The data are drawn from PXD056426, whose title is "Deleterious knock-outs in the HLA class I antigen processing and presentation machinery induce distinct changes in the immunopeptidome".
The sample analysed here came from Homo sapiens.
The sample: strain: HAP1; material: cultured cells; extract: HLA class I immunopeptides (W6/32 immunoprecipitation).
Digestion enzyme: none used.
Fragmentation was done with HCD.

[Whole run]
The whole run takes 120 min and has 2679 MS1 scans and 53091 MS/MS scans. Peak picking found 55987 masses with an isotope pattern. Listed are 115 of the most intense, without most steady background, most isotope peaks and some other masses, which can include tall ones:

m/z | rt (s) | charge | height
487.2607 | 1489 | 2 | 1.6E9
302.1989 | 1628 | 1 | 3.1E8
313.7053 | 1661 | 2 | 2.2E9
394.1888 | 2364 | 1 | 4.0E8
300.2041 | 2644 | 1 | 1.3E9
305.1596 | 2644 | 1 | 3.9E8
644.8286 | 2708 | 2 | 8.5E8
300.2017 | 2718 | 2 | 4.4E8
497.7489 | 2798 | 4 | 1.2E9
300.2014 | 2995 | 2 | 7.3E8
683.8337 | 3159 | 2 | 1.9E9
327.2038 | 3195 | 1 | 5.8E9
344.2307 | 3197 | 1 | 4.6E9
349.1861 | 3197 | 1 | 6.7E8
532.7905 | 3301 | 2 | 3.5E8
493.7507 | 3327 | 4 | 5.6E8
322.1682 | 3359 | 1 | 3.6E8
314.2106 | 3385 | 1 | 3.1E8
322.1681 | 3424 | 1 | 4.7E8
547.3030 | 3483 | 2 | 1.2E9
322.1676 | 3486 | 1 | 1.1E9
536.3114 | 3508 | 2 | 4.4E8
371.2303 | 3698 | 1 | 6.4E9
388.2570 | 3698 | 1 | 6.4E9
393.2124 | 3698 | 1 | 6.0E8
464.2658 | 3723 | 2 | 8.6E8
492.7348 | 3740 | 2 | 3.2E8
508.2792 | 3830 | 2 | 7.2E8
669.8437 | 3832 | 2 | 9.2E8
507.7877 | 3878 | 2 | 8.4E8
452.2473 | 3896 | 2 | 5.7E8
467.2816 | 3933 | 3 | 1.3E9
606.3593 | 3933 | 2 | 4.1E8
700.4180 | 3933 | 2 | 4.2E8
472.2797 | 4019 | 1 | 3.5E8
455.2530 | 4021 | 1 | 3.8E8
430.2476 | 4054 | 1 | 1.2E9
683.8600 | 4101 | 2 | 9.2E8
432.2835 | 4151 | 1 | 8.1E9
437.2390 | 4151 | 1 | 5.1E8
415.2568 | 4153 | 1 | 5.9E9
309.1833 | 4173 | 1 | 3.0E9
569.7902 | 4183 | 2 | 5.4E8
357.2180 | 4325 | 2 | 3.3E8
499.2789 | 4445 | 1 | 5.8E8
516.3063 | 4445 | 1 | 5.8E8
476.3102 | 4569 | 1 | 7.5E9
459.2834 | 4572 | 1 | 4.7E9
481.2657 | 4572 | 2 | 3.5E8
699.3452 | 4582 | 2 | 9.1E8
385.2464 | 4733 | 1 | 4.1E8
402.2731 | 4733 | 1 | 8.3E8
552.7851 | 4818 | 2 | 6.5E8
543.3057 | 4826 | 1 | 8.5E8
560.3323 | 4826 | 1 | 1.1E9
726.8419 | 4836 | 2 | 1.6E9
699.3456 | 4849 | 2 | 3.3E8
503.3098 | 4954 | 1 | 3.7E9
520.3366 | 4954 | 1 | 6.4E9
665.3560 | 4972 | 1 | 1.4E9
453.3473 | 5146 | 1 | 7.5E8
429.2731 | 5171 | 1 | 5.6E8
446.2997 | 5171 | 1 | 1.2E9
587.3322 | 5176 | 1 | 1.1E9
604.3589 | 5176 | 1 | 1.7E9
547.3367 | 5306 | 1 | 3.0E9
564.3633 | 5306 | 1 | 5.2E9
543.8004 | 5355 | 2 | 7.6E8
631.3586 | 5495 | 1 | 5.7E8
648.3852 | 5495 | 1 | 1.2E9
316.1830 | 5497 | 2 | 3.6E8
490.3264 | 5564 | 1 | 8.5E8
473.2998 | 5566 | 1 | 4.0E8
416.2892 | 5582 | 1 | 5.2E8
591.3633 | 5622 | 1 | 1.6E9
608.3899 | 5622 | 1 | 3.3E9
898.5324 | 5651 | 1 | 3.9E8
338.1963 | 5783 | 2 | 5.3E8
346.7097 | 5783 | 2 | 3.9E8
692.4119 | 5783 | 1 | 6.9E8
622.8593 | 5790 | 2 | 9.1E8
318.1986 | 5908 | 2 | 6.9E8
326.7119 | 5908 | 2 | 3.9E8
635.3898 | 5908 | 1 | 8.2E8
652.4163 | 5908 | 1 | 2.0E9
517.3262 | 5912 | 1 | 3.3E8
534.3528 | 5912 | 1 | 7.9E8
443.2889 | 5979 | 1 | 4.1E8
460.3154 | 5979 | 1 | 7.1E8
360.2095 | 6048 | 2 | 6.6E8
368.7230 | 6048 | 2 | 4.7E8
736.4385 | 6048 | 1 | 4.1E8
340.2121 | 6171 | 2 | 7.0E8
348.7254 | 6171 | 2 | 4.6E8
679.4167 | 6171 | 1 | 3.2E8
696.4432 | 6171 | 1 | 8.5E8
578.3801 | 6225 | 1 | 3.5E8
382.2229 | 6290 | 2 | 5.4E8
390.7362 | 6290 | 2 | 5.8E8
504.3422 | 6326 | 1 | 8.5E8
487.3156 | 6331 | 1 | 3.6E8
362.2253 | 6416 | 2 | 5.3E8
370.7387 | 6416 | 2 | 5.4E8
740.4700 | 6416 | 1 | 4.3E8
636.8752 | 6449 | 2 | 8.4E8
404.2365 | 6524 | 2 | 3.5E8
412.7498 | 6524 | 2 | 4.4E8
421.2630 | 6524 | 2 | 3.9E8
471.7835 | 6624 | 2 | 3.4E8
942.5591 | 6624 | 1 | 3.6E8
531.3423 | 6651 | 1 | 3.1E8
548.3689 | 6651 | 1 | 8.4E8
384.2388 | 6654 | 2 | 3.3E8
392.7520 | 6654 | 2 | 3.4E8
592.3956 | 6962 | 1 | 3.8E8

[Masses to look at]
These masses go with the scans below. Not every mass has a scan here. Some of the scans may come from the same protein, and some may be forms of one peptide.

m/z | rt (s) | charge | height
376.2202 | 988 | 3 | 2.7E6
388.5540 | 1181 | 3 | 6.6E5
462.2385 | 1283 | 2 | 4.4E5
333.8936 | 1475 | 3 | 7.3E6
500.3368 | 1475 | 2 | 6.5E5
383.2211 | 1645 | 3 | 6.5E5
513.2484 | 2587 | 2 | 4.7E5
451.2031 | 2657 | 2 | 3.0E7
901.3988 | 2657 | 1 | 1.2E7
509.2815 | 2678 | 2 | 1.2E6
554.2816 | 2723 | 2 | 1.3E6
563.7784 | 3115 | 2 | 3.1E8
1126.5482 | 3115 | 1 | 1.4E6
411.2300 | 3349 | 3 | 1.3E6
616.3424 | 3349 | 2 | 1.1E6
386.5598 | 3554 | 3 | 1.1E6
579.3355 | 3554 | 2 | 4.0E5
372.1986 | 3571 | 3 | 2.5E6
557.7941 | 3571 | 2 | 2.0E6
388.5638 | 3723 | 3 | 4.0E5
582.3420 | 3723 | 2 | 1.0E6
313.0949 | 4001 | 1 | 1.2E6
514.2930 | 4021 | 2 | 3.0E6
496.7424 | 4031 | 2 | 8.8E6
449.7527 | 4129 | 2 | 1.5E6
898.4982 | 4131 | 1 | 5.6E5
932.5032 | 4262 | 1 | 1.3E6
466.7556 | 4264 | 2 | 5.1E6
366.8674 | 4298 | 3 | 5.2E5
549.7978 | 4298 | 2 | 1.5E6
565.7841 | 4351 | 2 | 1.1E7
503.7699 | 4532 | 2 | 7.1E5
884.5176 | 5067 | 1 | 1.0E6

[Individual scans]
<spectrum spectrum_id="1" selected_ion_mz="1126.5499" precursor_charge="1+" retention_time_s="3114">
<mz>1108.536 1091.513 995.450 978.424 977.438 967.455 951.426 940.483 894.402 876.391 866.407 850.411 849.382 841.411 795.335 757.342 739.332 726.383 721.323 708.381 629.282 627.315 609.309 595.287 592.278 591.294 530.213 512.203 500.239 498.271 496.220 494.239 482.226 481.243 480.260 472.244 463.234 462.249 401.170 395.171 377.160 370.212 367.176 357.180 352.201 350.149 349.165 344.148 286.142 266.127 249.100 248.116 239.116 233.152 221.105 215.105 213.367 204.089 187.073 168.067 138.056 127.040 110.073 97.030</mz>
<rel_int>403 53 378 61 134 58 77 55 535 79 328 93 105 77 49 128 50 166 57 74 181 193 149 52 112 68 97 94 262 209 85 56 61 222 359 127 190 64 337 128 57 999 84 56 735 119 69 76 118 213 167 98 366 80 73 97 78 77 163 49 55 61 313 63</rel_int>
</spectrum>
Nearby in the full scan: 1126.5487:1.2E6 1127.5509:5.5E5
Top hit: GEVDVEQHTL
Estimated probability: 0.99
Source protein: G2/mitotic-specific cyclin-B1 (CCNB1, P14635) (or a close relative)
Fragment annotation:
* 110.07 = Imm-H
* 187.07 = b2
* 215.11 = int(VD)
* 221.11 = int(HT-H2O)
* 233.15 = y2
* 239.12 = int(HT)
* 266.13 = int(QH)
* 286.14 = b3
* 344.15 = int(EVD)
* 349.17 = int(QHT-H2O)
* 352.20 = y3-H2O
* 357.18 = int(VEQ)
* 367.18 = int(QHT)
* 370.21 = y3
* 377.16 = int(EQH-H2O)
* 395.17 = int(EQH)
* 401.17 = b4
* 472.24 = a5
* 480.26 = y4-H2O
* 482.23 = b5-H2O
* 494.24 = int(VEQH)
* 496.22 = int(EQHT)
* 498.27 = y4
* 500.24 = b5
* 609.31 = y5-H2O
* 627.32 = y5
* 629.28 = b6
* 726.38 = y6
* 739.33 = b7-H2O
* 757.34 = b7
* 841.41 = y7
* 866.41 = a8
* 876.39 = b8-H2O
* 894.40 = b8
* 940.48 = y8
* 967.46 = a9
* 977.44 = b9-H2O
* 978.42 = b9-NH3
* 995.45 = b9
* 1108.54 = prec-H2O

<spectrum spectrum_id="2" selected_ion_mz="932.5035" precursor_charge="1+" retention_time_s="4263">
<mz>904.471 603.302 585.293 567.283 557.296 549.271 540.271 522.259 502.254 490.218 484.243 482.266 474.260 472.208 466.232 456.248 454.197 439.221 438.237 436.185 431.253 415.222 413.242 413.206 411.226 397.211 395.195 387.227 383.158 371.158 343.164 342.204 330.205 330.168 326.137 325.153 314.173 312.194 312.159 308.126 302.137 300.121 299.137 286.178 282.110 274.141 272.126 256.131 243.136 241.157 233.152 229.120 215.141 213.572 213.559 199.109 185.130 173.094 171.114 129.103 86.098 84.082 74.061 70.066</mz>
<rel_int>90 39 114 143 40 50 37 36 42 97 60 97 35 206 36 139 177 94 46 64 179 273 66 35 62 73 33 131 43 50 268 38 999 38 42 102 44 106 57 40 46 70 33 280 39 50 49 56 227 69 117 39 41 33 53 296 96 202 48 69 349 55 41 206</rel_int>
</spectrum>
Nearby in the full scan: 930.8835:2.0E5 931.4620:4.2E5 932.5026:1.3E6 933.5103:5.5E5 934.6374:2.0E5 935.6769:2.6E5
Top hit: TAIESTPTL
Estimated probability: 0.99
Source protein: N-alpha-acetyltransferase 15, NatA auxiliary subunit (NAA15, Q9BXJ9)
Fragment annotation:
* 70.07 = Imm-P
* 74.06 = a1
* 86.10 = Imm-L/I
* 171.11 = int(TP-CO)
* 173.09 = b2
* 185.13 = int(AI)
* 199.11 = int(TP)
* 215.14 = y2-H2O
* 233.15 = y2
* 243.14 = int(IE)
* 286.18 = b3
* 312.16 = int(IES-H2O)
* 312.19 = y3-H2O
* 314.17 = int(AIE)
* 330.17 = int(IES)
* 330.21 = y3
* 387.23 = a4
* 397.21 = b4-H2O
* 413.24 = y4-H2O
* 415.22 = b4
* 431.25 = y4
* 474.26 = a5
* 484.24 = b5-H2O
* 502.25 = b5
* 585.29 = b6-H2O
* 603.30 = b6

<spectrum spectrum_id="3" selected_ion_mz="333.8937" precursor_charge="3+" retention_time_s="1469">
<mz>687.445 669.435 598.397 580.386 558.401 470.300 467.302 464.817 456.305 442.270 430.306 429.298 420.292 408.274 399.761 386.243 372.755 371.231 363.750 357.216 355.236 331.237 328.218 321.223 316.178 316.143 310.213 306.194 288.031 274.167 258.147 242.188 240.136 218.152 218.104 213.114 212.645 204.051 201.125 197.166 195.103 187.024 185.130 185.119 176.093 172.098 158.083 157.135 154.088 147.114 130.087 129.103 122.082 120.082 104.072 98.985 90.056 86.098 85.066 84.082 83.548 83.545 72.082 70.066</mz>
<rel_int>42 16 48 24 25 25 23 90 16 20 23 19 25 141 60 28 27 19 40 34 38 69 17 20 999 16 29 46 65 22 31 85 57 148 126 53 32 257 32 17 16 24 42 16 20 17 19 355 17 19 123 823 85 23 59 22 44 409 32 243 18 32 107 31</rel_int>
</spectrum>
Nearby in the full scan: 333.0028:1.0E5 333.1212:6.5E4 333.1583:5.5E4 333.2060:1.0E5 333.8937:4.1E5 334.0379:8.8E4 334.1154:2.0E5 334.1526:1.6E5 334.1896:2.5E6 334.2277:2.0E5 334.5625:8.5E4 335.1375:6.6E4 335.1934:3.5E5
Top hit: ALKEKVIKA
Estimated probability: 0.99
Source protein: S-adenosylmethionine synthase isoform type-2 (MAT2A, P31153)
Fragment annotation:
* 72.08 = Imm-V
* 84.08 = Imm-K-NH3
* 86.10 = Imm-L/I
* 90.06 = y1
* 157.14 = a2
* 185.13 = b2
* 201.13 = y2-NH3
* 218.15 = y2
* 310.21 = y8+++
* 328.22 = prec-NH3+++
* 331.24 = y3
* 357.22 = int(EKV)
* 371.23 = int(LKE)
* 386.24 = int(KEK)
* 399.76 = y7-NH3++
* 408.27 = y7++
* 430.31 = y4
* 442.27 = b4
* 456.31 = y8-NH3++
* 464.82 = y8++
* 470.30 = int(EKVI)
* 558.40 = y5
* 669.44 = b6
* 687.45 = y6

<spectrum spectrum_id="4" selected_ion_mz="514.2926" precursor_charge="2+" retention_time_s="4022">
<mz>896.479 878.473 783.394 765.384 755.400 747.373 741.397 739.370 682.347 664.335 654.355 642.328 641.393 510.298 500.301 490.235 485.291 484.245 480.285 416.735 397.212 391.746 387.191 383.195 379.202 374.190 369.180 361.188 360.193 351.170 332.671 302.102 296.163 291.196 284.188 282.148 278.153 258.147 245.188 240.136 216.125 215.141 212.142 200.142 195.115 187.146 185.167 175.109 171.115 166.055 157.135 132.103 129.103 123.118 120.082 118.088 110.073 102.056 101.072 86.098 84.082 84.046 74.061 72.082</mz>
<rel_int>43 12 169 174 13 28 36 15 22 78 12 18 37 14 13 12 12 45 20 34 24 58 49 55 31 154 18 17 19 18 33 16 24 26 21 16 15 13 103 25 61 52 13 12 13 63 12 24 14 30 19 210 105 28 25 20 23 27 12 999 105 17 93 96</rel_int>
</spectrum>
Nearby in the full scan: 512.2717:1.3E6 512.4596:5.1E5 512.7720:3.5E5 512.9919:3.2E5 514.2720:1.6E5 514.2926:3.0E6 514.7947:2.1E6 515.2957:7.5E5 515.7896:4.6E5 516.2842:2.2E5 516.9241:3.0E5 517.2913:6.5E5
Top hit: KEEPPTTLL
Estimated probability: 0.70
Close rivals: EKEPPTTLL, 0.25
Different peptides fit this precursor.
Source protein: N-alpha-acetyltransferase 15, NatA auxiliary subunit (NAA15, Q9BXJ9), if the peptide is right
Fragment annotation for the leading candidate:
* 74.06 = Imm-T
* 84.05 = Imm-E-H2O
* 84.08 = Imm-K-NH3
* 86.10 = Imm-L/I
* 102.06 = Imm-E
* 132.10 = y1
* 187.15 = int(TL-CO)
* 195.12 = int(PP)
* 215.14 = int(TL)
* 240.14 = b2-H2O
* 245.19 = y2
* 258.15 = b2
* 278.15 = int(PPT-H2O)
* 282.15 = b5-H2O++
* 296.16 = int(PPT)
* 332.67 = b6-H2O++
* 369.18 = b3-H2O
* 383.20 = b7-H2O++
* 387.19 = b3
* 397.21 = int(PPTT)
* 484.25 = b4
* 510.30 = int(PPTTL)
* 641.39 = y6
* 654.36 = a6
* 664.34 = b6-H2O
* 682.35 = b6
* 755.40 = a7
* 765.38 = b7-H2O
* 783.39 = b7
* 878.47 = b8-H2O
* 896.48 = b8

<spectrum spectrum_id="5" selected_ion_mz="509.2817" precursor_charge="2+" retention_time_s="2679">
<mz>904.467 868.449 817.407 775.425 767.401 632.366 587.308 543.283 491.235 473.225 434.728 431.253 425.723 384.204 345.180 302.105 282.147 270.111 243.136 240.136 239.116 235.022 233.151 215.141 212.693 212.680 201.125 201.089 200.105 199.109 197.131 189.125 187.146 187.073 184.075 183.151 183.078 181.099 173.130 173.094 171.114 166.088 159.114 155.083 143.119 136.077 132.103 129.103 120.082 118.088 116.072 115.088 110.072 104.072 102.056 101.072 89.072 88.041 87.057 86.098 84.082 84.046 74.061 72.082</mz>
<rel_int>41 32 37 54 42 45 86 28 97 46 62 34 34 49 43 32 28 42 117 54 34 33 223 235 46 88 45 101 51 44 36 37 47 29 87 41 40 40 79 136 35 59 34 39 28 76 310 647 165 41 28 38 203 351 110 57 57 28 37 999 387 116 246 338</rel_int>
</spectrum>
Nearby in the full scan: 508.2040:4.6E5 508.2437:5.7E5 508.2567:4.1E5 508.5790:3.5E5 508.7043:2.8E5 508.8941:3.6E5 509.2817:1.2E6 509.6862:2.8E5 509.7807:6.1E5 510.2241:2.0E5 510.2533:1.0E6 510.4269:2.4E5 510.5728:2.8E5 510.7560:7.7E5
Top hit: IEKTDPTTL
Estimated probability: 0.99
Source protein: C-1-tetrahydrofolate synthase, cytoplasmic (MTHFD1, P11586)
Fragment annotation:
* 74.06 = Imm-T
* 84.05 = Imm-E-H2O
* 84.08 = Imm-K-NH3
* 86.10 = Imm-L/I
* 88.04 = Imm-D
* 102.06 = Imm-E
* 132.10 = y1
* 215.14 = a2
* 233.15 = y2
* 243.14 = b2
* 345.18 = int(KTD)
* 384.20 = b7-H2O++
* 431.25 = y4
* 434.73 = b8-H2O++
* 587.31 = b5
* 767.40 = b7-H2O
* 775.43 = y7
* 868.45 = b8-H2O
* 904.47 = y8

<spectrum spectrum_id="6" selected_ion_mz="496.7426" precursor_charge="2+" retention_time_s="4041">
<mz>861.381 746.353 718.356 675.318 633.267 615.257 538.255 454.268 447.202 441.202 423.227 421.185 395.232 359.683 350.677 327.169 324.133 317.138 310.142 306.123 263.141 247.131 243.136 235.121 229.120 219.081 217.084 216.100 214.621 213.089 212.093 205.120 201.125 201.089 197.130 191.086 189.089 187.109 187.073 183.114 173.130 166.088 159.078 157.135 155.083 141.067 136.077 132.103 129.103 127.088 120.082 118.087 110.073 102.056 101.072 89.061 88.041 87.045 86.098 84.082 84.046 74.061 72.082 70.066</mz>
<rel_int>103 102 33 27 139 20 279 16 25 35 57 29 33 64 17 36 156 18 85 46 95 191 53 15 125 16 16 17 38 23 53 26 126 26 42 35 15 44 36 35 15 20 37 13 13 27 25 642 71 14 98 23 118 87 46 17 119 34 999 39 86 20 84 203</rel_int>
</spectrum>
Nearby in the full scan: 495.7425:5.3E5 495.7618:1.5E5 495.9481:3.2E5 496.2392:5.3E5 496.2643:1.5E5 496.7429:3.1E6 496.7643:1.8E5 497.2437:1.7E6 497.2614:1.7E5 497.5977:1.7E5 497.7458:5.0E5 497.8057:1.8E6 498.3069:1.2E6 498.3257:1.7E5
Top hit: GEHPPDLDL
Estimated probability: 0.99
Source protein: Phosphoribosylformylglycinamidine synthase (PFAS, O15067)
Fragment annotation:
* 70.07 = Imm-P
* 84.05 = Imm-E-H2O
* 86.10 = Imm-L/I
* 88.04 = Imm-D
* 102.06 = Imm-E
* 110.07 = Imm-H
* 132.10 = y1
* 159.08 = a2
* 187.07 = b2
* 213.09 = int(PD)
* 229.12 = y2-H2O
* 235.12 = int(HP)
* 247.13 = y2
* 306.12 = b3-H2O
* 310.14 = int(PPD)
* 317.14 = b6++
* 324.13 = b3
* 421.19 = b4
* 423.23 = int(PPDL)
* 441.20 = int(PDLD)
* 447.20 = int(HPPD)
* 538.26 = int(PPDLD)
* 615.26 = b6-H2O
* 633.27 = b6
* 718.36 = a7
* 746.35 = b7
* 861.38 = b8

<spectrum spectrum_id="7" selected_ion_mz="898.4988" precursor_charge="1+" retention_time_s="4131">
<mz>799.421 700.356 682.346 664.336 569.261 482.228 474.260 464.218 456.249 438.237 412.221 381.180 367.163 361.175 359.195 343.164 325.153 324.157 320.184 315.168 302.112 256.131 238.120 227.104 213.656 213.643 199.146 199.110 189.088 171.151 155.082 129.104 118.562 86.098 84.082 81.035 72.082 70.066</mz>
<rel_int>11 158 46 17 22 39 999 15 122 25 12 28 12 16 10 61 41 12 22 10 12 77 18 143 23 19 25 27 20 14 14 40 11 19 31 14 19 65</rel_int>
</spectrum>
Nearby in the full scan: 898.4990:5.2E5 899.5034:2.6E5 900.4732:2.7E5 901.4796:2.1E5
Top hit: VVPEPGTSL
Estimated probability: 0.99
Source protein: Dihydropyrimidinase-related protein 2 (DPYSL2, Q16555)
Fragment annotation:
* 70.07 = Imm-P
* 72.08 = Imm-V
* 86.10 = Imm-L/I
* 155.08 = int(PG)
* 171.15 = a2
* 189.09 = int(TS)
* 199.11 = int(PE-CO)
* 199.15 = b2
* 227.10 = int(PE)
* 238.12 = int(PGT-H2O)
* 256.13 = int(PGT)
* 320.18 = y3
* 324.16 = int(PEP)
* 343.16 = int(PGTS)
* 359.20 = y4-H2O
* 381.18 = int(PEPG)
* 456.25 = y5-H2O
* 474.26 = y5
* 482.23 = int(PEPGT)
* 569.26 = int(PEPGTS)
* 682.35 = y7-H2O
* 700.36 = y7
* 799.42 = y8

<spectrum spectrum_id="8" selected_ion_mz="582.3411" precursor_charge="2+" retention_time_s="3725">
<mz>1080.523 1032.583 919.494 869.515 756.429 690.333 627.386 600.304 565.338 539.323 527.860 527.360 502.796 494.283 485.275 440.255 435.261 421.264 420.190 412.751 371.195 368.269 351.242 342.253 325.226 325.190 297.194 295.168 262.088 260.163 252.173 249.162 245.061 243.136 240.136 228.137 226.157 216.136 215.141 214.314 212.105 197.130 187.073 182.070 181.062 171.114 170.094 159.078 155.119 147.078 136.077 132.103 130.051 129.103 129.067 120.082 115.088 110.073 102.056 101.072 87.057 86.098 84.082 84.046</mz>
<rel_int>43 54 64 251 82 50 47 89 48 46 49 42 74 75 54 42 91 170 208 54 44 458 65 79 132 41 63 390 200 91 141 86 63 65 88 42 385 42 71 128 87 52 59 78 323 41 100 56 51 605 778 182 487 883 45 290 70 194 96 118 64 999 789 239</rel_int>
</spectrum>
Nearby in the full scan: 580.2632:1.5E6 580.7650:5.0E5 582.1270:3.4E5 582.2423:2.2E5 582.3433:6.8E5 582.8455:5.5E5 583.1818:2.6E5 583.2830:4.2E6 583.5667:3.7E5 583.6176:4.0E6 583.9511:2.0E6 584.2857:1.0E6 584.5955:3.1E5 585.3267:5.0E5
Top hit: KEKLQEIYL
Estimated probability: 0.95
Source protein: Uncharacterized protein CXorf38 (CXorf38, Q8TB03)
Fragment annotation:
* 84.05 = Imm-E-H2O
* 84.08 = Imm-K-NH3
* 86.10 = Imm-L/I
* 101.07 = Imm-Q
* 102.06 = Imm-E
* 132.10 = y1
* 136.08 = Imm-Y
* 240.14 = b2-H2O
* 295.17 = y2
* 371.20 = int(LQE)
* 435.26 = b7++
* 627.39 = b5
* 756.43 = b6
* 869.52 = b7
* 1032.58 = b8

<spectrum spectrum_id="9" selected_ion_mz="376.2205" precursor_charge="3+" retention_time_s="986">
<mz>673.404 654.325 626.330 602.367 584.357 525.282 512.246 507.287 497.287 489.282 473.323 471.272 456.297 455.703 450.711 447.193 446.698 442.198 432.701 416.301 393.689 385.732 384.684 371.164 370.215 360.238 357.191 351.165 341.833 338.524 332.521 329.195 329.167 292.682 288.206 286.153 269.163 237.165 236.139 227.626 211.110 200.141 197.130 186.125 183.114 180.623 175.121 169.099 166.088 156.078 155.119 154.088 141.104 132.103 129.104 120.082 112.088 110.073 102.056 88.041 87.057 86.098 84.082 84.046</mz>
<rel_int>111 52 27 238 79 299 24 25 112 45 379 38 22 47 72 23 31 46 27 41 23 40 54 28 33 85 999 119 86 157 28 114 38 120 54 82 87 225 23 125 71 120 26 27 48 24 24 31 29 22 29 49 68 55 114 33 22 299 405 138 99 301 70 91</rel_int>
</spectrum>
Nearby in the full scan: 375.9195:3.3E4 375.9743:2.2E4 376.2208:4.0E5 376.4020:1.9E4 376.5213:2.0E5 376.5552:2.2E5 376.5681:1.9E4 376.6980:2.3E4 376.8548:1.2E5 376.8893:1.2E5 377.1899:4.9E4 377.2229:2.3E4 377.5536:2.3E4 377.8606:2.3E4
Top hit: REAPAEGKRL
Estimated probability: 0.99
Source protein: Breast cancer anti-estrogen resistance protein 1 (BCAR1, P56945)
Fragment annotation:
* 84.05 = Imm-E-H2O
* 84.08 = Imm-K-NH3
* 86.10 = Imm-L/I
* 102.06 = Imm-E
* 112.09 = Imm-R-NH3
* 132.10 = y1
* 141.10 = int(AP-CO)
* 169.10 = int(AP)
* 186.13 = int(GK)
* 200.14 = y3-NH3++
* 227.63 = b4++
* 237.17 = y4++
* 286.15 = b2
* 288.21 = y2
* 292.68 = y5-H2O++
* 329.20 = a3
* 357.19 = b3
* 370.22 = prec-H2O+++
* 385.73 = y7++
* 416.30 = y3
* 456.30 = y4-NH3
* 471.27 = int(EGKR)
* 473.32 = y4
* 497.29 = a5
* 525.28 = b5
* 584.36 = y5-H2O
* 602.37 = y5
* 626.33 = a6
* 654.33 = b6
* 673.40 = y6

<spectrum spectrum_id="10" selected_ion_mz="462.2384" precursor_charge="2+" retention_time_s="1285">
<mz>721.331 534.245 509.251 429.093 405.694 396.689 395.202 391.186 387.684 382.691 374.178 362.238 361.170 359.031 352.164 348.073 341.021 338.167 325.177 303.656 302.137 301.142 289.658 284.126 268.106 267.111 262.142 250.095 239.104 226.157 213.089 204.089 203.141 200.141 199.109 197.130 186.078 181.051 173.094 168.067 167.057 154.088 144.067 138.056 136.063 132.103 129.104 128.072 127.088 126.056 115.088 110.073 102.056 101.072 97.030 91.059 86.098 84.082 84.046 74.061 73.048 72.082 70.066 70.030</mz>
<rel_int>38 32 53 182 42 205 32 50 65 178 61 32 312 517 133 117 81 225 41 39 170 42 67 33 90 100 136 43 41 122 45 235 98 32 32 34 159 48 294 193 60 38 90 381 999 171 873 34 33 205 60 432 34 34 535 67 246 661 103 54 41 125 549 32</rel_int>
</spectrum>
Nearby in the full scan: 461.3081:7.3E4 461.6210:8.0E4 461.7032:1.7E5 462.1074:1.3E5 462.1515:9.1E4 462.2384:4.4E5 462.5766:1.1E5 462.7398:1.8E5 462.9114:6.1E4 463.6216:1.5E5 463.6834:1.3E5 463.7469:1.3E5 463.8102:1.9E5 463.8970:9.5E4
Top hit: HEKGGPDAL
Estimated probability: 0.99
Source protein: Guanine nucleotide exchange factor DBS (MCF2L, O15068)
Fragment annotation:
* 70.07 = Imm-P
* 84.05 = Imm-E-H2O
* 84.08 = Imm-K-NH3
* 86.10 = Imm-L/I
* 102.06 = Imm-E
* 110.07 = Imm-H
* 132.10 = y1
* 203.14 = y2
* 267.11 = b2
* 284.13 = int(PDA)
* 303.66 = b6++
* 352.16 = b7-H2O++
* 361.17 = b7++
* 387.68 = b8-H2O++
* 396.69 = b8++
* 509.25 = b5
* 721.33 = b7

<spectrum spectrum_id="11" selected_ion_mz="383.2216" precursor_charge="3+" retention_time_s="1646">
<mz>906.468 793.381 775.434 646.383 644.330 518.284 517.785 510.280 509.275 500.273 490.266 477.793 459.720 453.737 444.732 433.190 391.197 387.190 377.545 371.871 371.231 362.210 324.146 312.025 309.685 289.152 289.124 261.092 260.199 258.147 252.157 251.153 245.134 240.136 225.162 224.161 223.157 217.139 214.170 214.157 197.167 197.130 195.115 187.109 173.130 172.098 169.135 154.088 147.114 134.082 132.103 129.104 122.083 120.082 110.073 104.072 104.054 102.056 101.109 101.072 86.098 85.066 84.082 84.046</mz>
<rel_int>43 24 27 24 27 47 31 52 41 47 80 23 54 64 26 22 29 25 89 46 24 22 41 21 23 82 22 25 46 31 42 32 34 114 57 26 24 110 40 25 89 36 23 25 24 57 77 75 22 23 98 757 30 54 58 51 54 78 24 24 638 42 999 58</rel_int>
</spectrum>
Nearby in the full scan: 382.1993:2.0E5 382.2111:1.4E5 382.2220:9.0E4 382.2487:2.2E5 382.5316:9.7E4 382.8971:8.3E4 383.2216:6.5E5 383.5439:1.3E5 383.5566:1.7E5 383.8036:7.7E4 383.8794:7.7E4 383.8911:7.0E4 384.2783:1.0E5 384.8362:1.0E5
Top hit: KLMEKEEKL
Estimated probability: 0.99
Source protein: Inositol 1,4,5-trisphosphate-gated calcium channel ITPR2 (ITPR2, Q14571)
Fragment annotation:
* 84.05 = Imm-E-H2O
* 84.08 = Imm-K-NH3
* 86.10 = Imm-L/I
* 101.11 = a1
* 102.06 = Imm-E
* 104.05 = Imm-M
* 132.10 = y1
* 225.16 = b2-NH3
* 260.20 = y2
* 371.23 = y3-H2O
* 377.55 = prec-NH3+++
* 387.19 = int(EKE)
* 444.73 = b7++
* 453.74 = y7++
* 500.27 = y4-H2O
* 510.28 = y8++
* 518.28 = y4
* 646.38 = y5
* 906.47 = y7

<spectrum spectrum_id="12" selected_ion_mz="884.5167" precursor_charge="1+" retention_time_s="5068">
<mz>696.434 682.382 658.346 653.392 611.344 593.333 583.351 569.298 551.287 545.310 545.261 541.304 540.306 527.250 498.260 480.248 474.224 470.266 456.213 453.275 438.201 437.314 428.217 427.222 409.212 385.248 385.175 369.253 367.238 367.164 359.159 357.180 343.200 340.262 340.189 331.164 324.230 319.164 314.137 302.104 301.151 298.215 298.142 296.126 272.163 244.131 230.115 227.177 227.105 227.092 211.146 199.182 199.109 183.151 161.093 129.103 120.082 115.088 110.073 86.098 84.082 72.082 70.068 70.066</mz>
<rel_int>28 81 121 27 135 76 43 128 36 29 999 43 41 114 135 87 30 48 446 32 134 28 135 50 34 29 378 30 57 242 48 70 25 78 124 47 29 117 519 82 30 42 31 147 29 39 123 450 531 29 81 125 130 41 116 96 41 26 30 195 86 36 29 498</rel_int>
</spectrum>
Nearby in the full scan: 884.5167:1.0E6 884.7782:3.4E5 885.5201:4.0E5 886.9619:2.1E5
Top hit: LLLPESAAA
Estimated probability: 0.99
Source protein: Tyrosine-protein kinase receptor TYRO3 (TYRO3, Q06418)
Fragment annotation:
* 70.07 = Imm-P
* 86.10 = Imm-L/I
* 161.09 = y2
* 199.18 = a2
* 227.18 = b2
* 230.12 = int(SAA)
* 296.13 = int(PES-H2O)
* 301.15 = y4-H2O
* 314.14 = int(PES)
* 319.16 = y4
* 324.23 = int(LLP)
* 340.19 = int(LPE)
* 340.26 = b3
* 359.16 = int(ESAA)
* 385.18 = int(PESA)
* 427.22 = int(LPES)
* 437.31 = b4
* 453.28 = int(LLPE)
* 456.21 = int(PESAA)
* 527.25 = y6-H2O
* 545.26 = y6
* 653.39 = b6
* 658.35 = y7

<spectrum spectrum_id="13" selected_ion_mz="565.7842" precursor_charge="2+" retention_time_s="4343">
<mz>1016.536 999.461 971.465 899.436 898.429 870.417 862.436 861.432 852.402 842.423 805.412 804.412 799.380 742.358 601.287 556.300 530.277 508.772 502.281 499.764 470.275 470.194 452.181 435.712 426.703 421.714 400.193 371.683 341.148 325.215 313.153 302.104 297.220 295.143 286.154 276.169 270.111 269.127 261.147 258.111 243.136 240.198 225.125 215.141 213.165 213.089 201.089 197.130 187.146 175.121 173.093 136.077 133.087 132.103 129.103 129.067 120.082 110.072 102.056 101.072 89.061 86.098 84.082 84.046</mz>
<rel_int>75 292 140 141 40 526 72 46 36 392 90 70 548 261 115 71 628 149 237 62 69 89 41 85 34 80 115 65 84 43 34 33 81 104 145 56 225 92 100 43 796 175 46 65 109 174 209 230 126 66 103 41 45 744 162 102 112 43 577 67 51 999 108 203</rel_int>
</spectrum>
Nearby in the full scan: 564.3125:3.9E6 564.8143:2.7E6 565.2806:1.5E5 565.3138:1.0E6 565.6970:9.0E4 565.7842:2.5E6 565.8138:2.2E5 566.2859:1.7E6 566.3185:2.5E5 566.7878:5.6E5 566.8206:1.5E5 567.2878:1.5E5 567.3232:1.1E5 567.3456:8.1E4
Top hit: REPFPDGAEL
Estimated probability: 0.99
Source protein: E3 ubiquitin-protein ligase TRIM65 (TRIM65, Q6PJ69)
Fragment annotation:
* 84.05 = Imm-E-H2O
* 86.10 = Imm-L/I
* 101.07 = int(GA-CO)
* 102.06 = Imm-E
* 120.08 = Imm-F
* 129.07 = int(GA)
* 132.10 = y1
* 173.09 = int(AE-CO)
* 201.09 = int(AE)
* 213.09 = int(PD)
* 243.14 = y2-H2O
* 258.11 = int(GAE)
* 261.15 = y2
* 269.13 = b2-NH3
* 270.11 = int(PDG)
* 286.15 = b2
* 341.15 = int(PDGA)
* 371.68 = b6++
* 400.19 = b7++
* 426.70 = b8-H2O++
* 435.71 = b8++
* 470.19 = int(PDGAE)
* 502.28 = a4
* 530.28 = b4
* 601.29 = y6
* 742.36 = b6
* 799.38 = b7
* 842.42 = a8
* 852.40 = b8-H2O
* 870.42 = b8
* 971.47 = a9
* 999.46 = b9

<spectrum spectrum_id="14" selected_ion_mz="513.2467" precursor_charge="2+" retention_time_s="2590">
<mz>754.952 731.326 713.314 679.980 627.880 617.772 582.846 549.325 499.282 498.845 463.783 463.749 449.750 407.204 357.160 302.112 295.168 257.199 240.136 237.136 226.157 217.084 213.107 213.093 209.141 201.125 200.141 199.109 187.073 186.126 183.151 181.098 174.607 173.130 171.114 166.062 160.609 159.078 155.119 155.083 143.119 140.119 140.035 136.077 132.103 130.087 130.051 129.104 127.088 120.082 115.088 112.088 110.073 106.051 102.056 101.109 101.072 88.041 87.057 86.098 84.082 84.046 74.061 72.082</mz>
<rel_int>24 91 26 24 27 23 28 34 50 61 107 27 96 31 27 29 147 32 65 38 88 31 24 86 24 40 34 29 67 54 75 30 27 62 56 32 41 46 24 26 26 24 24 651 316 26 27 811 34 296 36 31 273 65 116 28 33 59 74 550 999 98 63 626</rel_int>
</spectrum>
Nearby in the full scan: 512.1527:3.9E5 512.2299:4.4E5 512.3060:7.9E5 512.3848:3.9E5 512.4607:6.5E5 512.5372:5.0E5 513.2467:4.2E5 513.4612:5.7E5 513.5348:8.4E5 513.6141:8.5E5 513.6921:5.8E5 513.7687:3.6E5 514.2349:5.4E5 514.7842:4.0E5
Top hit: KEDQTEYL
Estimated probability: 0.90
Source protein: Heat shock protein HSP 90-alpha (HSP90AA1, P07900) (or a close relative)
Fragment annotation:
* 74.06 = Imm-T
* 84.05 = Imm-E-H2O
* 84.08 = Imm-K-NH3
* 86.10 = Imm-L/I
* 88.04 = Imm-D
* 101.07 = Imm-Q
* 101.11 = a1
* 102.06 = Imm-E
* 132.10 = y1
* 136.08 = Imm-Y
* 240.14 = b2-H2O
* 295.17 = y2
* 357.16 = b6-H2O++
* 713.31 = b6-H2O
* 731.33 = b6

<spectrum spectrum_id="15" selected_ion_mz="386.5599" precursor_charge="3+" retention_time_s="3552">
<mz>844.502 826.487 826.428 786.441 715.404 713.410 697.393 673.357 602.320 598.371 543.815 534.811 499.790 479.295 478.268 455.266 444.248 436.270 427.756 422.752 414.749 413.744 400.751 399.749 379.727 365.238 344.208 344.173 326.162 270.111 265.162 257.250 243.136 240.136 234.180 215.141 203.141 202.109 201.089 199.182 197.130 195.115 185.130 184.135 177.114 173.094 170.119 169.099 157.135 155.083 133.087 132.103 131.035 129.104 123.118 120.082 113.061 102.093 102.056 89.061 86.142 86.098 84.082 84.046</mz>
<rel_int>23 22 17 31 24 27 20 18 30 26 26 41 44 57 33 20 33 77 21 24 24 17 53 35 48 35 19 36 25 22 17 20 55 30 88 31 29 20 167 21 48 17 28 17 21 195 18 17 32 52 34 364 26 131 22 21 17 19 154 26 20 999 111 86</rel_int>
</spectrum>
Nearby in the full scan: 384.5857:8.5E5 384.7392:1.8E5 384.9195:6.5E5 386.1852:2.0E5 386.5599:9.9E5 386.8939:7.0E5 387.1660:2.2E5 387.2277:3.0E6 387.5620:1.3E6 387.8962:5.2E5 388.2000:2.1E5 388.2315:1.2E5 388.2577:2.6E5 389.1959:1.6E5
Top hit: AELDKRIEAL
Estimated probability: 0.99
Source protein: Coiled-coil domain-containing protein 9 (CCDC9, Q9Y3X0)
Fragment annotation:
* 84.05 = Imm-E-H2O
* 84.08 = Imm-K-NH3
* 86.10 = Imm-L/I
* 102.06 = Imm-E
* 132.10 = y1
* 173.09 = a2
* 185.13 = y2-H2O
* 201.09 = b2
* 203.14 = y2
* 215.14 = int(EL-CO)
* 243.14 = int(EL)
* 365.24 = y6++
* 413.74 = b7++
* 422.75 = y7++
* 478.27 = b8++
* 479.30 = y8++
* 534.81 = y9-H2O++
* 543.82 = y9++
* 826.49 = b7
* 844.50 = y7

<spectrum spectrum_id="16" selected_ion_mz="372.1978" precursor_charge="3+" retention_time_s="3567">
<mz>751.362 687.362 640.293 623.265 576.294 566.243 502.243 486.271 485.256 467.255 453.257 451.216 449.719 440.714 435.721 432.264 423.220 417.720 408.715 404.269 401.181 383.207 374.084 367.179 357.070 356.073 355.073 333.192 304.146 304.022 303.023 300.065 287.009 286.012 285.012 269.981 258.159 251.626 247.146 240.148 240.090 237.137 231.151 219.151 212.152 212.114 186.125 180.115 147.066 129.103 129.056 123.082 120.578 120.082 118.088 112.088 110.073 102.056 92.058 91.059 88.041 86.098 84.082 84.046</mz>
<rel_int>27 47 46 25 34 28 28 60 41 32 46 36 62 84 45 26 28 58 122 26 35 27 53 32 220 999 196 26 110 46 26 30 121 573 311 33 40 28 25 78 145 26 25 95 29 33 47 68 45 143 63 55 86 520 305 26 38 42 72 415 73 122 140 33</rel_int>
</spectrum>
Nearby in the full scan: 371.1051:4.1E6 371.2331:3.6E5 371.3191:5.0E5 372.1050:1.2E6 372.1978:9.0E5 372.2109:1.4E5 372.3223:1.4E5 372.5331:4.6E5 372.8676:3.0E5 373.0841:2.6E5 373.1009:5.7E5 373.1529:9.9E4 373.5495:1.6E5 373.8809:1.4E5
Top hit: RM(ox)FDGKFVV
Estimated probability: 0.99
Source protein: Serine/threonine-protein kinase Kist (UHMK1, Q8TAS1)
Fragment annotation:
* 84.08 = Imm-K-NH3
* 88.04 = Imm-D
* 112.09 = Imm-R-NH3
* 118.09 = y1
* 120.08 = Imm-F
* 240.15 = b2-CH4SO
* 304.15 = b2
* 367.18 = b6-H2O++
* 423.22 = a3
* 440.71 = b7-H2O++
* 449.72 = b7++
* 451.22 = b3
* 502.24 = b4-CH4SO
* 566.24 = b4
* 623.27 = b5
* 687.36 = b6-CH4SO
* 751.36 = b6

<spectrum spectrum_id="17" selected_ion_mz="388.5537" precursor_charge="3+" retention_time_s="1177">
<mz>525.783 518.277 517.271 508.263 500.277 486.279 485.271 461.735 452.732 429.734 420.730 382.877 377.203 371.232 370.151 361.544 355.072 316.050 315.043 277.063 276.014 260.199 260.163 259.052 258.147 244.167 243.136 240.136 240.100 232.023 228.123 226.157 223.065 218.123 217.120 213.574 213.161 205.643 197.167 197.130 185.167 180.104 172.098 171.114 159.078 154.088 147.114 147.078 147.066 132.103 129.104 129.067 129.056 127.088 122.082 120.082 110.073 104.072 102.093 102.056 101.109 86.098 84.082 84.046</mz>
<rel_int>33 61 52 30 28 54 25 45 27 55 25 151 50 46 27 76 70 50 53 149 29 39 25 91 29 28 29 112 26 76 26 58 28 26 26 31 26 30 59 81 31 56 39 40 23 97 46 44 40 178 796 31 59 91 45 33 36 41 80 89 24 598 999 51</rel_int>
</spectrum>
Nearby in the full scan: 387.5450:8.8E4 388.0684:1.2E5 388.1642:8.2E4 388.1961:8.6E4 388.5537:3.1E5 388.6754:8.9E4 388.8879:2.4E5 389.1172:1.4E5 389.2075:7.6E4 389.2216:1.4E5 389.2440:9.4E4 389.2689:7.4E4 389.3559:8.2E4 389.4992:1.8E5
Against scan 11, this peptide measures about 16.00 Da heavier. Recurring here: scan 11's y1 and y2. Moved by the same mass, divided by the ion's charge: that scan's b7++ to 452.73, y7++ to 461.74.
Top hit: KLM(ox)EKEEKL
Estimated probability: 0.99
Source protein: Inositol 1,4,5-trisphosphate-gated calcium channel ITPR2 (ITPR2, Q14571)
Fragment annotation:
* 84.05 = Imm-E-H2O
* 84.08 = Imm-K-NH3
* 86.10 = Imm-L/I
* 101.11 = a1
* 102.06 = Imm-E
* 132.10 = y1
* 260.20 = y2
* 371.23 = y3-H2O
* 382.88 = prec-NH3+++
* 429.73 = y7-CH4SO++
* 452.73 = b7++
* 461.74 = y7++
* 500.28 = y4-H2O
* 508.26 = b8-NH3++
* 518.28 = int(LM(ox)EK)

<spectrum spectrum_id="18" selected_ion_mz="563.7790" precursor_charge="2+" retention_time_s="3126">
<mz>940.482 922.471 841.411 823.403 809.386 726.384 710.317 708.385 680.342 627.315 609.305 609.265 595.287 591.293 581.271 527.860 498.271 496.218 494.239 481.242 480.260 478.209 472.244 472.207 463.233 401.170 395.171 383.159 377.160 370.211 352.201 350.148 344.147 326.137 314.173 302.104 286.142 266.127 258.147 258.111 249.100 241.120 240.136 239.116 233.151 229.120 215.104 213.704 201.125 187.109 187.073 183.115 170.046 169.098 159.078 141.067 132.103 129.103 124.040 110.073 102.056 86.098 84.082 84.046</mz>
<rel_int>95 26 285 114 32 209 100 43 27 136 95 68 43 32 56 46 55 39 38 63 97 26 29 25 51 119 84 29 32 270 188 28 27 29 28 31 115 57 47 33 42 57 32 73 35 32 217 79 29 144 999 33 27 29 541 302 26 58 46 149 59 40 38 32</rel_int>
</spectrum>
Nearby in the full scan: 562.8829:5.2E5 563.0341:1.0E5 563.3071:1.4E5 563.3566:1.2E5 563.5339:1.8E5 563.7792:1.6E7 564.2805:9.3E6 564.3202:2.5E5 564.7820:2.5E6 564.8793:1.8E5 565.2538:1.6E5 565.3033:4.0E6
Same neutral mass as scan 1, at another charge and at about the same time. Shared peaks include that scan's b4, y2, y3, y4, y5, y6, y7 and y8.
Top hit: GEVDVEQHTL
Estimated probability: 0.99
Source protein: G2/mitotic-specific cyclin-B1 (CCNB1, P14635) (or a close relative)
Fragment annotation:
* 84.05 = Imm-E-H2O
* 86.10 = Imm-L/I
* 102.06 = Imm-E
* 110.07 = Imm-H
* 132.10 = y1
* 159.08 = a2
* 187.07 = b2
* 187.11 = int(VD-CO)
* 201.13 = int(EV-CO)
* 215.10 = int(VD)
* 229.12 = int(EV)
* 233.15 = y2
* 239.12 = int(HT)
* 258.11 = int(EQ)
* 258.15 = a3
* 266.13 = int(QH)
* 286.14 = b3
* 314.17 = int(VDV)
* 326.14 = int(EVD-H2O)
* 344.15 = int(EVD)
* 352.20 = y3-H2O
* 370.21 = y3
* 377.16 = int(EQH-H2O)
* 383.16 = b4-H2O
* 395.17 = int(EQH)
* 401.17 = b4
* 472.21 = int(DVEQ)
* 480.26 = y4-H2O
* 481.24 = y4-NH3
* 494.24 = int(VEQH)
* 496.22 = int(EQHT)
* 498.27 = y4
* 609.31 = y5-H2O
* 627.32 = y5
* 726.38 = y6
* 823.40 = y7-H2O
* 841.41 = y7
* 922.47 = y8-H2O
* 940.48 = y8

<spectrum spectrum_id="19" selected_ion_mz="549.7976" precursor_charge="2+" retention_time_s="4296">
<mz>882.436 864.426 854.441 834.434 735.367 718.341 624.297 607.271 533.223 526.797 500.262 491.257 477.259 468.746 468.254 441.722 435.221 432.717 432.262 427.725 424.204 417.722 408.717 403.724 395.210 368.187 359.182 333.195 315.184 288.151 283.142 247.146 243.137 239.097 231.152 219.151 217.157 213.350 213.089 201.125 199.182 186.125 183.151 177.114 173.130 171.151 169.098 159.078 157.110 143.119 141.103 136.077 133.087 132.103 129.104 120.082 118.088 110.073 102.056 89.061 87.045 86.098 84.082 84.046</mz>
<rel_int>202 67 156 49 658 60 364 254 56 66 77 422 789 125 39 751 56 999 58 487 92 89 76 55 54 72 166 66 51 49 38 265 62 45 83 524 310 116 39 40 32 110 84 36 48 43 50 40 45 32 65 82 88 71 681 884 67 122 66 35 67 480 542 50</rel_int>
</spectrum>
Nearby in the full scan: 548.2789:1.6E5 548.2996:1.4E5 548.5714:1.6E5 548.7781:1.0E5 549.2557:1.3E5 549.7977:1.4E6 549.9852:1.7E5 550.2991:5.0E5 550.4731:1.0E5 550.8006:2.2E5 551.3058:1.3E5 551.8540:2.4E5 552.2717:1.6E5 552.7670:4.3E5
Relative to scan 16, this peptide measures about 15.99 Da lighter. Shared peaks include scan 16's y1. Shifted by that mass, divided by the ion's charge: scan 16's b2 to 288.15, b3 to 435.22, b5 to 607.27, b6 to 735.37, b7++ to 441.72.
Top hit: RMFDGKFVV
Estimated probability: 0.99
Source protein: Serine/threonine-protein kinase Kist (UHMK1, Q8TAS1)
Fragment annotation:
* 84.08 = Imm-K-NH3
* 118.09 = y1
* 120.08 = Imm-F
* 186.13 = int(GK)
* 217.16 = y2
* 219.15 = int(FV-CO)
* 247.15 = int(FV)
* 288.15 = b2
* 333.20 = int(GKF)
* 359.18 = b6-H2O++
* 368.19 = b6++
* 432.26 = int(GKFV)
* 432.72 = b7-H2O++
* 435.22 = b3
* 441.72 = b7++
* 491.26 = b8++
* 533.22 = b4-NH3
* 607.27 = b5
* 718.34 = b6-NH3
* 735.37 = b6
* 854.44 = a7
* 864.43 = b7-H2O
* 882.44 = b7

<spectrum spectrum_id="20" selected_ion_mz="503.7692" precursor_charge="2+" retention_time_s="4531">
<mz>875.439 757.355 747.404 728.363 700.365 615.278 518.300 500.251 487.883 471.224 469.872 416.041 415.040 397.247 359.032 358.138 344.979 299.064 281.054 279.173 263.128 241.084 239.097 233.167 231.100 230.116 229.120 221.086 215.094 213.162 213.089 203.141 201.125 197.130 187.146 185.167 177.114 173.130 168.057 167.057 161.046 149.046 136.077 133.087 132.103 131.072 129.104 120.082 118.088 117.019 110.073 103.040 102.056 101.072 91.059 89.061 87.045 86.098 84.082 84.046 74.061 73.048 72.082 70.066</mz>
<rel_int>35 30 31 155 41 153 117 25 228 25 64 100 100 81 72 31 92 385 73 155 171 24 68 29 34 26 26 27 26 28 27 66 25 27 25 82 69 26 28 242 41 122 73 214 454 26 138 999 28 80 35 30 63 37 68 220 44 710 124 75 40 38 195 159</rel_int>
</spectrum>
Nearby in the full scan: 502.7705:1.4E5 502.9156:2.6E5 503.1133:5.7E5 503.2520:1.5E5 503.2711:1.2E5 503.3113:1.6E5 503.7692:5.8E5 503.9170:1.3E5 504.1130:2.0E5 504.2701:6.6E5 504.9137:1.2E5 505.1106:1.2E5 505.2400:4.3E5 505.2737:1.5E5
Top hit: KENGADIFL
Estimated probability: 0.99
Source protein: Dual E2 ubiquitin-conjugating enzyme/E3 ubiquitin-protein ligase BIRC6 (BIRC6, Q9NR09)
Fragment annotation:
* 84.05 = Imm-E-H2O
* 84.08 = Imm-K-NH3
* 86.10 = Imm-L/I
* 102.06 = Imm-E
* 120.08 = Imm-F
* 132.10 = y1
* 279.17 = y2
* 358.14 = int(NGAD)
* 500.25 = b5
* 615.28 = b6
* 700.37 = a7
* 728.36 = b7
* 875.44 = b8

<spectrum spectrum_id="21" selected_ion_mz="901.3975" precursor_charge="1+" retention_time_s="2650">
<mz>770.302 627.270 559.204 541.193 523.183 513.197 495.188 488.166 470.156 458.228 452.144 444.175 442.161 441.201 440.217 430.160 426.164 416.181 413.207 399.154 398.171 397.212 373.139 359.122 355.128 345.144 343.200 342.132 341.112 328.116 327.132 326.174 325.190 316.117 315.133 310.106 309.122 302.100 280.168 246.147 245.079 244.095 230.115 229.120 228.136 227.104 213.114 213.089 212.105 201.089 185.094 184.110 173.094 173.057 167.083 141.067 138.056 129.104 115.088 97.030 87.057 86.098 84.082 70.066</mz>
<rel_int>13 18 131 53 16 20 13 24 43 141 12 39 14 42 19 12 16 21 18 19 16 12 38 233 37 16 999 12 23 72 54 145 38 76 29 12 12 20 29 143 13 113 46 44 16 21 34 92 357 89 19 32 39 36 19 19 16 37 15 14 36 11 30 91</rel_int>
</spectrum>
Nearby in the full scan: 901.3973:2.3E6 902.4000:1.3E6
Top hit: AEDGADPNL
Estimated probability: 0.99
Source protein: G2/mitotic-specific cyclin-B1 (CCNB1, P14635)
Fragment annotation:
* 70.07 = Imm-P
* 86.10 = Imm-L/I
* 87.06 = Imm-N
* 173.06 = int(DG)
* 173.09 = a2
* 184.11 = int(PN-CO)
* 185.09 = int(DP-CO)
* 201.09 = b2
* 212.11 = int(PN)
* 213.09 = int(DP)
* 228.14 = y2-H2O
* 244.10 = int(DGA)
* 245.08 = int(ED)
* 246.15 = y2
* 302.10 = int(EDG)
* 316.12 = b3
* 325.19 = y3-H2O
* 327.13 = int(DPN)
* 343.20 = y3
* 345.14 = a4
* 355.13 = b4-H2O
* 359.12 = int(DGAD)
* 373.14 = b4
* 398.17 = int(ADPN)
* 416.18 = a5
* 426.16 = b5-H2O
* 440.22 = y4-H2O
* 441.20 = y4-NH3
* 444.18 = b5
* 458.23 = y4
* 541.19 = b6-H2O
* 559.20 = b6
* 770.30 = b8

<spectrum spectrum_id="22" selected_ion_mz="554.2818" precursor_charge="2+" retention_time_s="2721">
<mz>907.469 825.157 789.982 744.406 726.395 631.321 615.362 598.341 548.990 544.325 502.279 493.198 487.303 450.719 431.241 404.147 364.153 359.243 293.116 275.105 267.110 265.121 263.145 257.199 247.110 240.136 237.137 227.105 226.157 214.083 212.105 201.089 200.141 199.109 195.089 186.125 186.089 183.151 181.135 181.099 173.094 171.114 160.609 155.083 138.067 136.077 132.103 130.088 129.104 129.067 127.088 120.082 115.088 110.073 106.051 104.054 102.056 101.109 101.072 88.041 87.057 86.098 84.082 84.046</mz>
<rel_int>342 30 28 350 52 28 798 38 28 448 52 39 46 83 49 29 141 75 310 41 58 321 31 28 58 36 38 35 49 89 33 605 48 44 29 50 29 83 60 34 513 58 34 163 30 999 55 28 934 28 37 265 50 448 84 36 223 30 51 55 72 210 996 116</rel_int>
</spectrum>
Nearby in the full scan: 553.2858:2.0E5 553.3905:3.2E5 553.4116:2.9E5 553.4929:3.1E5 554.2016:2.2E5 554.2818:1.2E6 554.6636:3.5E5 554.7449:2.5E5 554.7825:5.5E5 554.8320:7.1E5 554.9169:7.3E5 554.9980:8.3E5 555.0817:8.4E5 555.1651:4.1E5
Top hit: AEYEAGQARL
Estimated probability: 0.99
Source protein: C2 calcium-dependent domain-containing protein 4C (C2CD4C, Q8TF44)
Fragment annotation:
* 84.05 = Imm-E-H2O
* 86.10 = Imm-L/I
* 101.07 = Imm-Q
* 102.06 = Imm-E
* 129.07 = int(AG)
* 132.10 = y1
* 136.08 = Imm-Y
* 173.09 = a2
* 186.09 = int(GQ)
* 201.09 = b2
* 265.12 = int(EY-CO)
* 275.11 = int(EY-H2O)
* 293.12 = int(EY)
* 359.24 = y3
* 364.15 = b3
* 487.30 = y4
* 493.20 = b4
* 544.33 = y5
* 598.34 = y6-NH3
* 615.36 = y6
* 726.40 = y7-H2O
* 744.41 = y7
* 907.47 = y8

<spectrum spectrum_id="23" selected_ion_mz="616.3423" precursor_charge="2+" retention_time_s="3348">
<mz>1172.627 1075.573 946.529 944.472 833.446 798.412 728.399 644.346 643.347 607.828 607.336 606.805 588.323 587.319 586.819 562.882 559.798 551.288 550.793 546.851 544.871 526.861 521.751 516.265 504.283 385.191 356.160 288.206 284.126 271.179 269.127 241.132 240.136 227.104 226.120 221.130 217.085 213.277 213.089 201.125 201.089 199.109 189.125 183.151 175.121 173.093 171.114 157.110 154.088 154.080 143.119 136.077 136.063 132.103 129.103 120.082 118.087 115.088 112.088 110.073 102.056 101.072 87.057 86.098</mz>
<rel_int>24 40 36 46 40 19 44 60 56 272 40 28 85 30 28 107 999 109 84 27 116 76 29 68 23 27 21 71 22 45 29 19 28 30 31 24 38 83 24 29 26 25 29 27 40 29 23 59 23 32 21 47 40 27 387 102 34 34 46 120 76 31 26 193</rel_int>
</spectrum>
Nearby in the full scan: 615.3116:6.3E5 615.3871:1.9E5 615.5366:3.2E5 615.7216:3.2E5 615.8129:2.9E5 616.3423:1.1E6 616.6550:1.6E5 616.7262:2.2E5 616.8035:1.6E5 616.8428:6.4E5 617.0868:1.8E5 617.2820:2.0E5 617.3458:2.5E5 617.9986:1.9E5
Top hit: RELSEISERL
Estimated probability: 0.99
Source protein: Kanadaptin (SLC4A1AP, Q9BWU0)
Fragment annotation:
* 86.10 = Imm-L/I
* 102.06 = Imm-E
* 112.09 = Imm-R-NH3
* 132.10 = y1
* 269.13 = b2-NH3
* 271.18 = y2-NH3
* 288.21 = y2
* 504.28 = y4
* 550.79 = b9++
* 551.29 = b9++ iso1
* 607.34 = prec-H2O++
* 607.83 = prec-NH3++
* 728.40 = b6
* 798.41 = b7-NH3
* 833.45 = y7
* 944.47 = b8
* 946.53 = y8
* 1075.57 = y9

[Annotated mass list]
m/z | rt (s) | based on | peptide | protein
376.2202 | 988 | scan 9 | REAPAEGKRL | BCAR1
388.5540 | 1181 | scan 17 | KLM(ox)EKEEKL | ITPR2
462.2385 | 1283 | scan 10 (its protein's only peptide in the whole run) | HEKGGPDAL | MCF2L (rests on one peptide)
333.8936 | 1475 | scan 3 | ALKEKVIKA | MAT2A
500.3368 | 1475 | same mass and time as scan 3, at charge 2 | ALKEKVIKA | MAT2A
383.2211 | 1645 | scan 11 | KLMEKEEKL | ITPR2
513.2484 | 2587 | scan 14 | KEDQTEYL | HSP90AA1 (or a close relative)
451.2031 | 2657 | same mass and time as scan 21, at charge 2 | AEDGADPNL | CCNB1
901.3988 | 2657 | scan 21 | AEDGADPNL | CCNB1
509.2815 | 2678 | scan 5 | IEKTDPTTL | MTHFD1
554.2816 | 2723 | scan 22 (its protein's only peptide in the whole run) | AEYEAGQARL | C2CD4C (rests on one peptide)
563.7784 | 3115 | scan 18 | GEVDVEQHTL | CCNB1 (or a close relative)
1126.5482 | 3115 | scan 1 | GEVDVEQHTL | CCNB1 (or a close relative)
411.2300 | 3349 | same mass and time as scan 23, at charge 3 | RELSEISERL | SLC4A1AP
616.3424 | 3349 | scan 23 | RELSEISERL | SLC4A1AP
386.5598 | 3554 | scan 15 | AELDKRIEAL | CCDC9
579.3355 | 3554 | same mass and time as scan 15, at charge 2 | AELDKRIEAL | CCDC9
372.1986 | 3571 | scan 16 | RM(ox)FDGKFVV | UHMK1
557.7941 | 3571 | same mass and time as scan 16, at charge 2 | RM(ox)FDGKFVV | UHMK1
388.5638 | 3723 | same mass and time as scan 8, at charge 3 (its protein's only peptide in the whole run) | KEKLQEIYL | CXorf38 (rests on one peptide)
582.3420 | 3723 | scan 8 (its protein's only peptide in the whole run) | KEKLQEIYL | CXorf38 (rests on one peptide)
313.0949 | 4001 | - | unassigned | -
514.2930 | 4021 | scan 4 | KEEPPTTLL (uncertain) | NAA15, if the peptide is right
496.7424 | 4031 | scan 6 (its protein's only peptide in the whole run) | GEHPPDLDL | PFAS (rests on one peptide)
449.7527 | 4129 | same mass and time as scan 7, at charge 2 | VVPEPGTSL | DPYSL2
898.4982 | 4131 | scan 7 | VVPEPGTSL | DPYSL2
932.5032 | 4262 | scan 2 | TAIESTPTL | NAA15
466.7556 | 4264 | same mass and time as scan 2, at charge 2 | TAIESTPTL | NAA15
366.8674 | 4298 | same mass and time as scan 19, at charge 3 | RMFDGKFVV | UHMK1
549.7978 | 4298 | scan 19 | RMFDGKFVV | UHMK1
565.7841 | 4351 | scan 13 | REPFPDGAEL | TRIM65
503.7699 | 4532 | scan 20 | KENGADIFL | BIRC6
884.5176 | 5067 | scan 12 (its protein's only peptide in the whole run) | LLLPESAAA | TYRO3 (rests on one peptide)

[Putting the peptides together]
- Scans 1, 18 and 21: 2 peptides of G2/mitotic-specific cyclin-B1 (CCNB1, P14635). These scans cover residues 158-166 and 313-322 of its 433 residues. 1 of the peptides could also come from a close relative.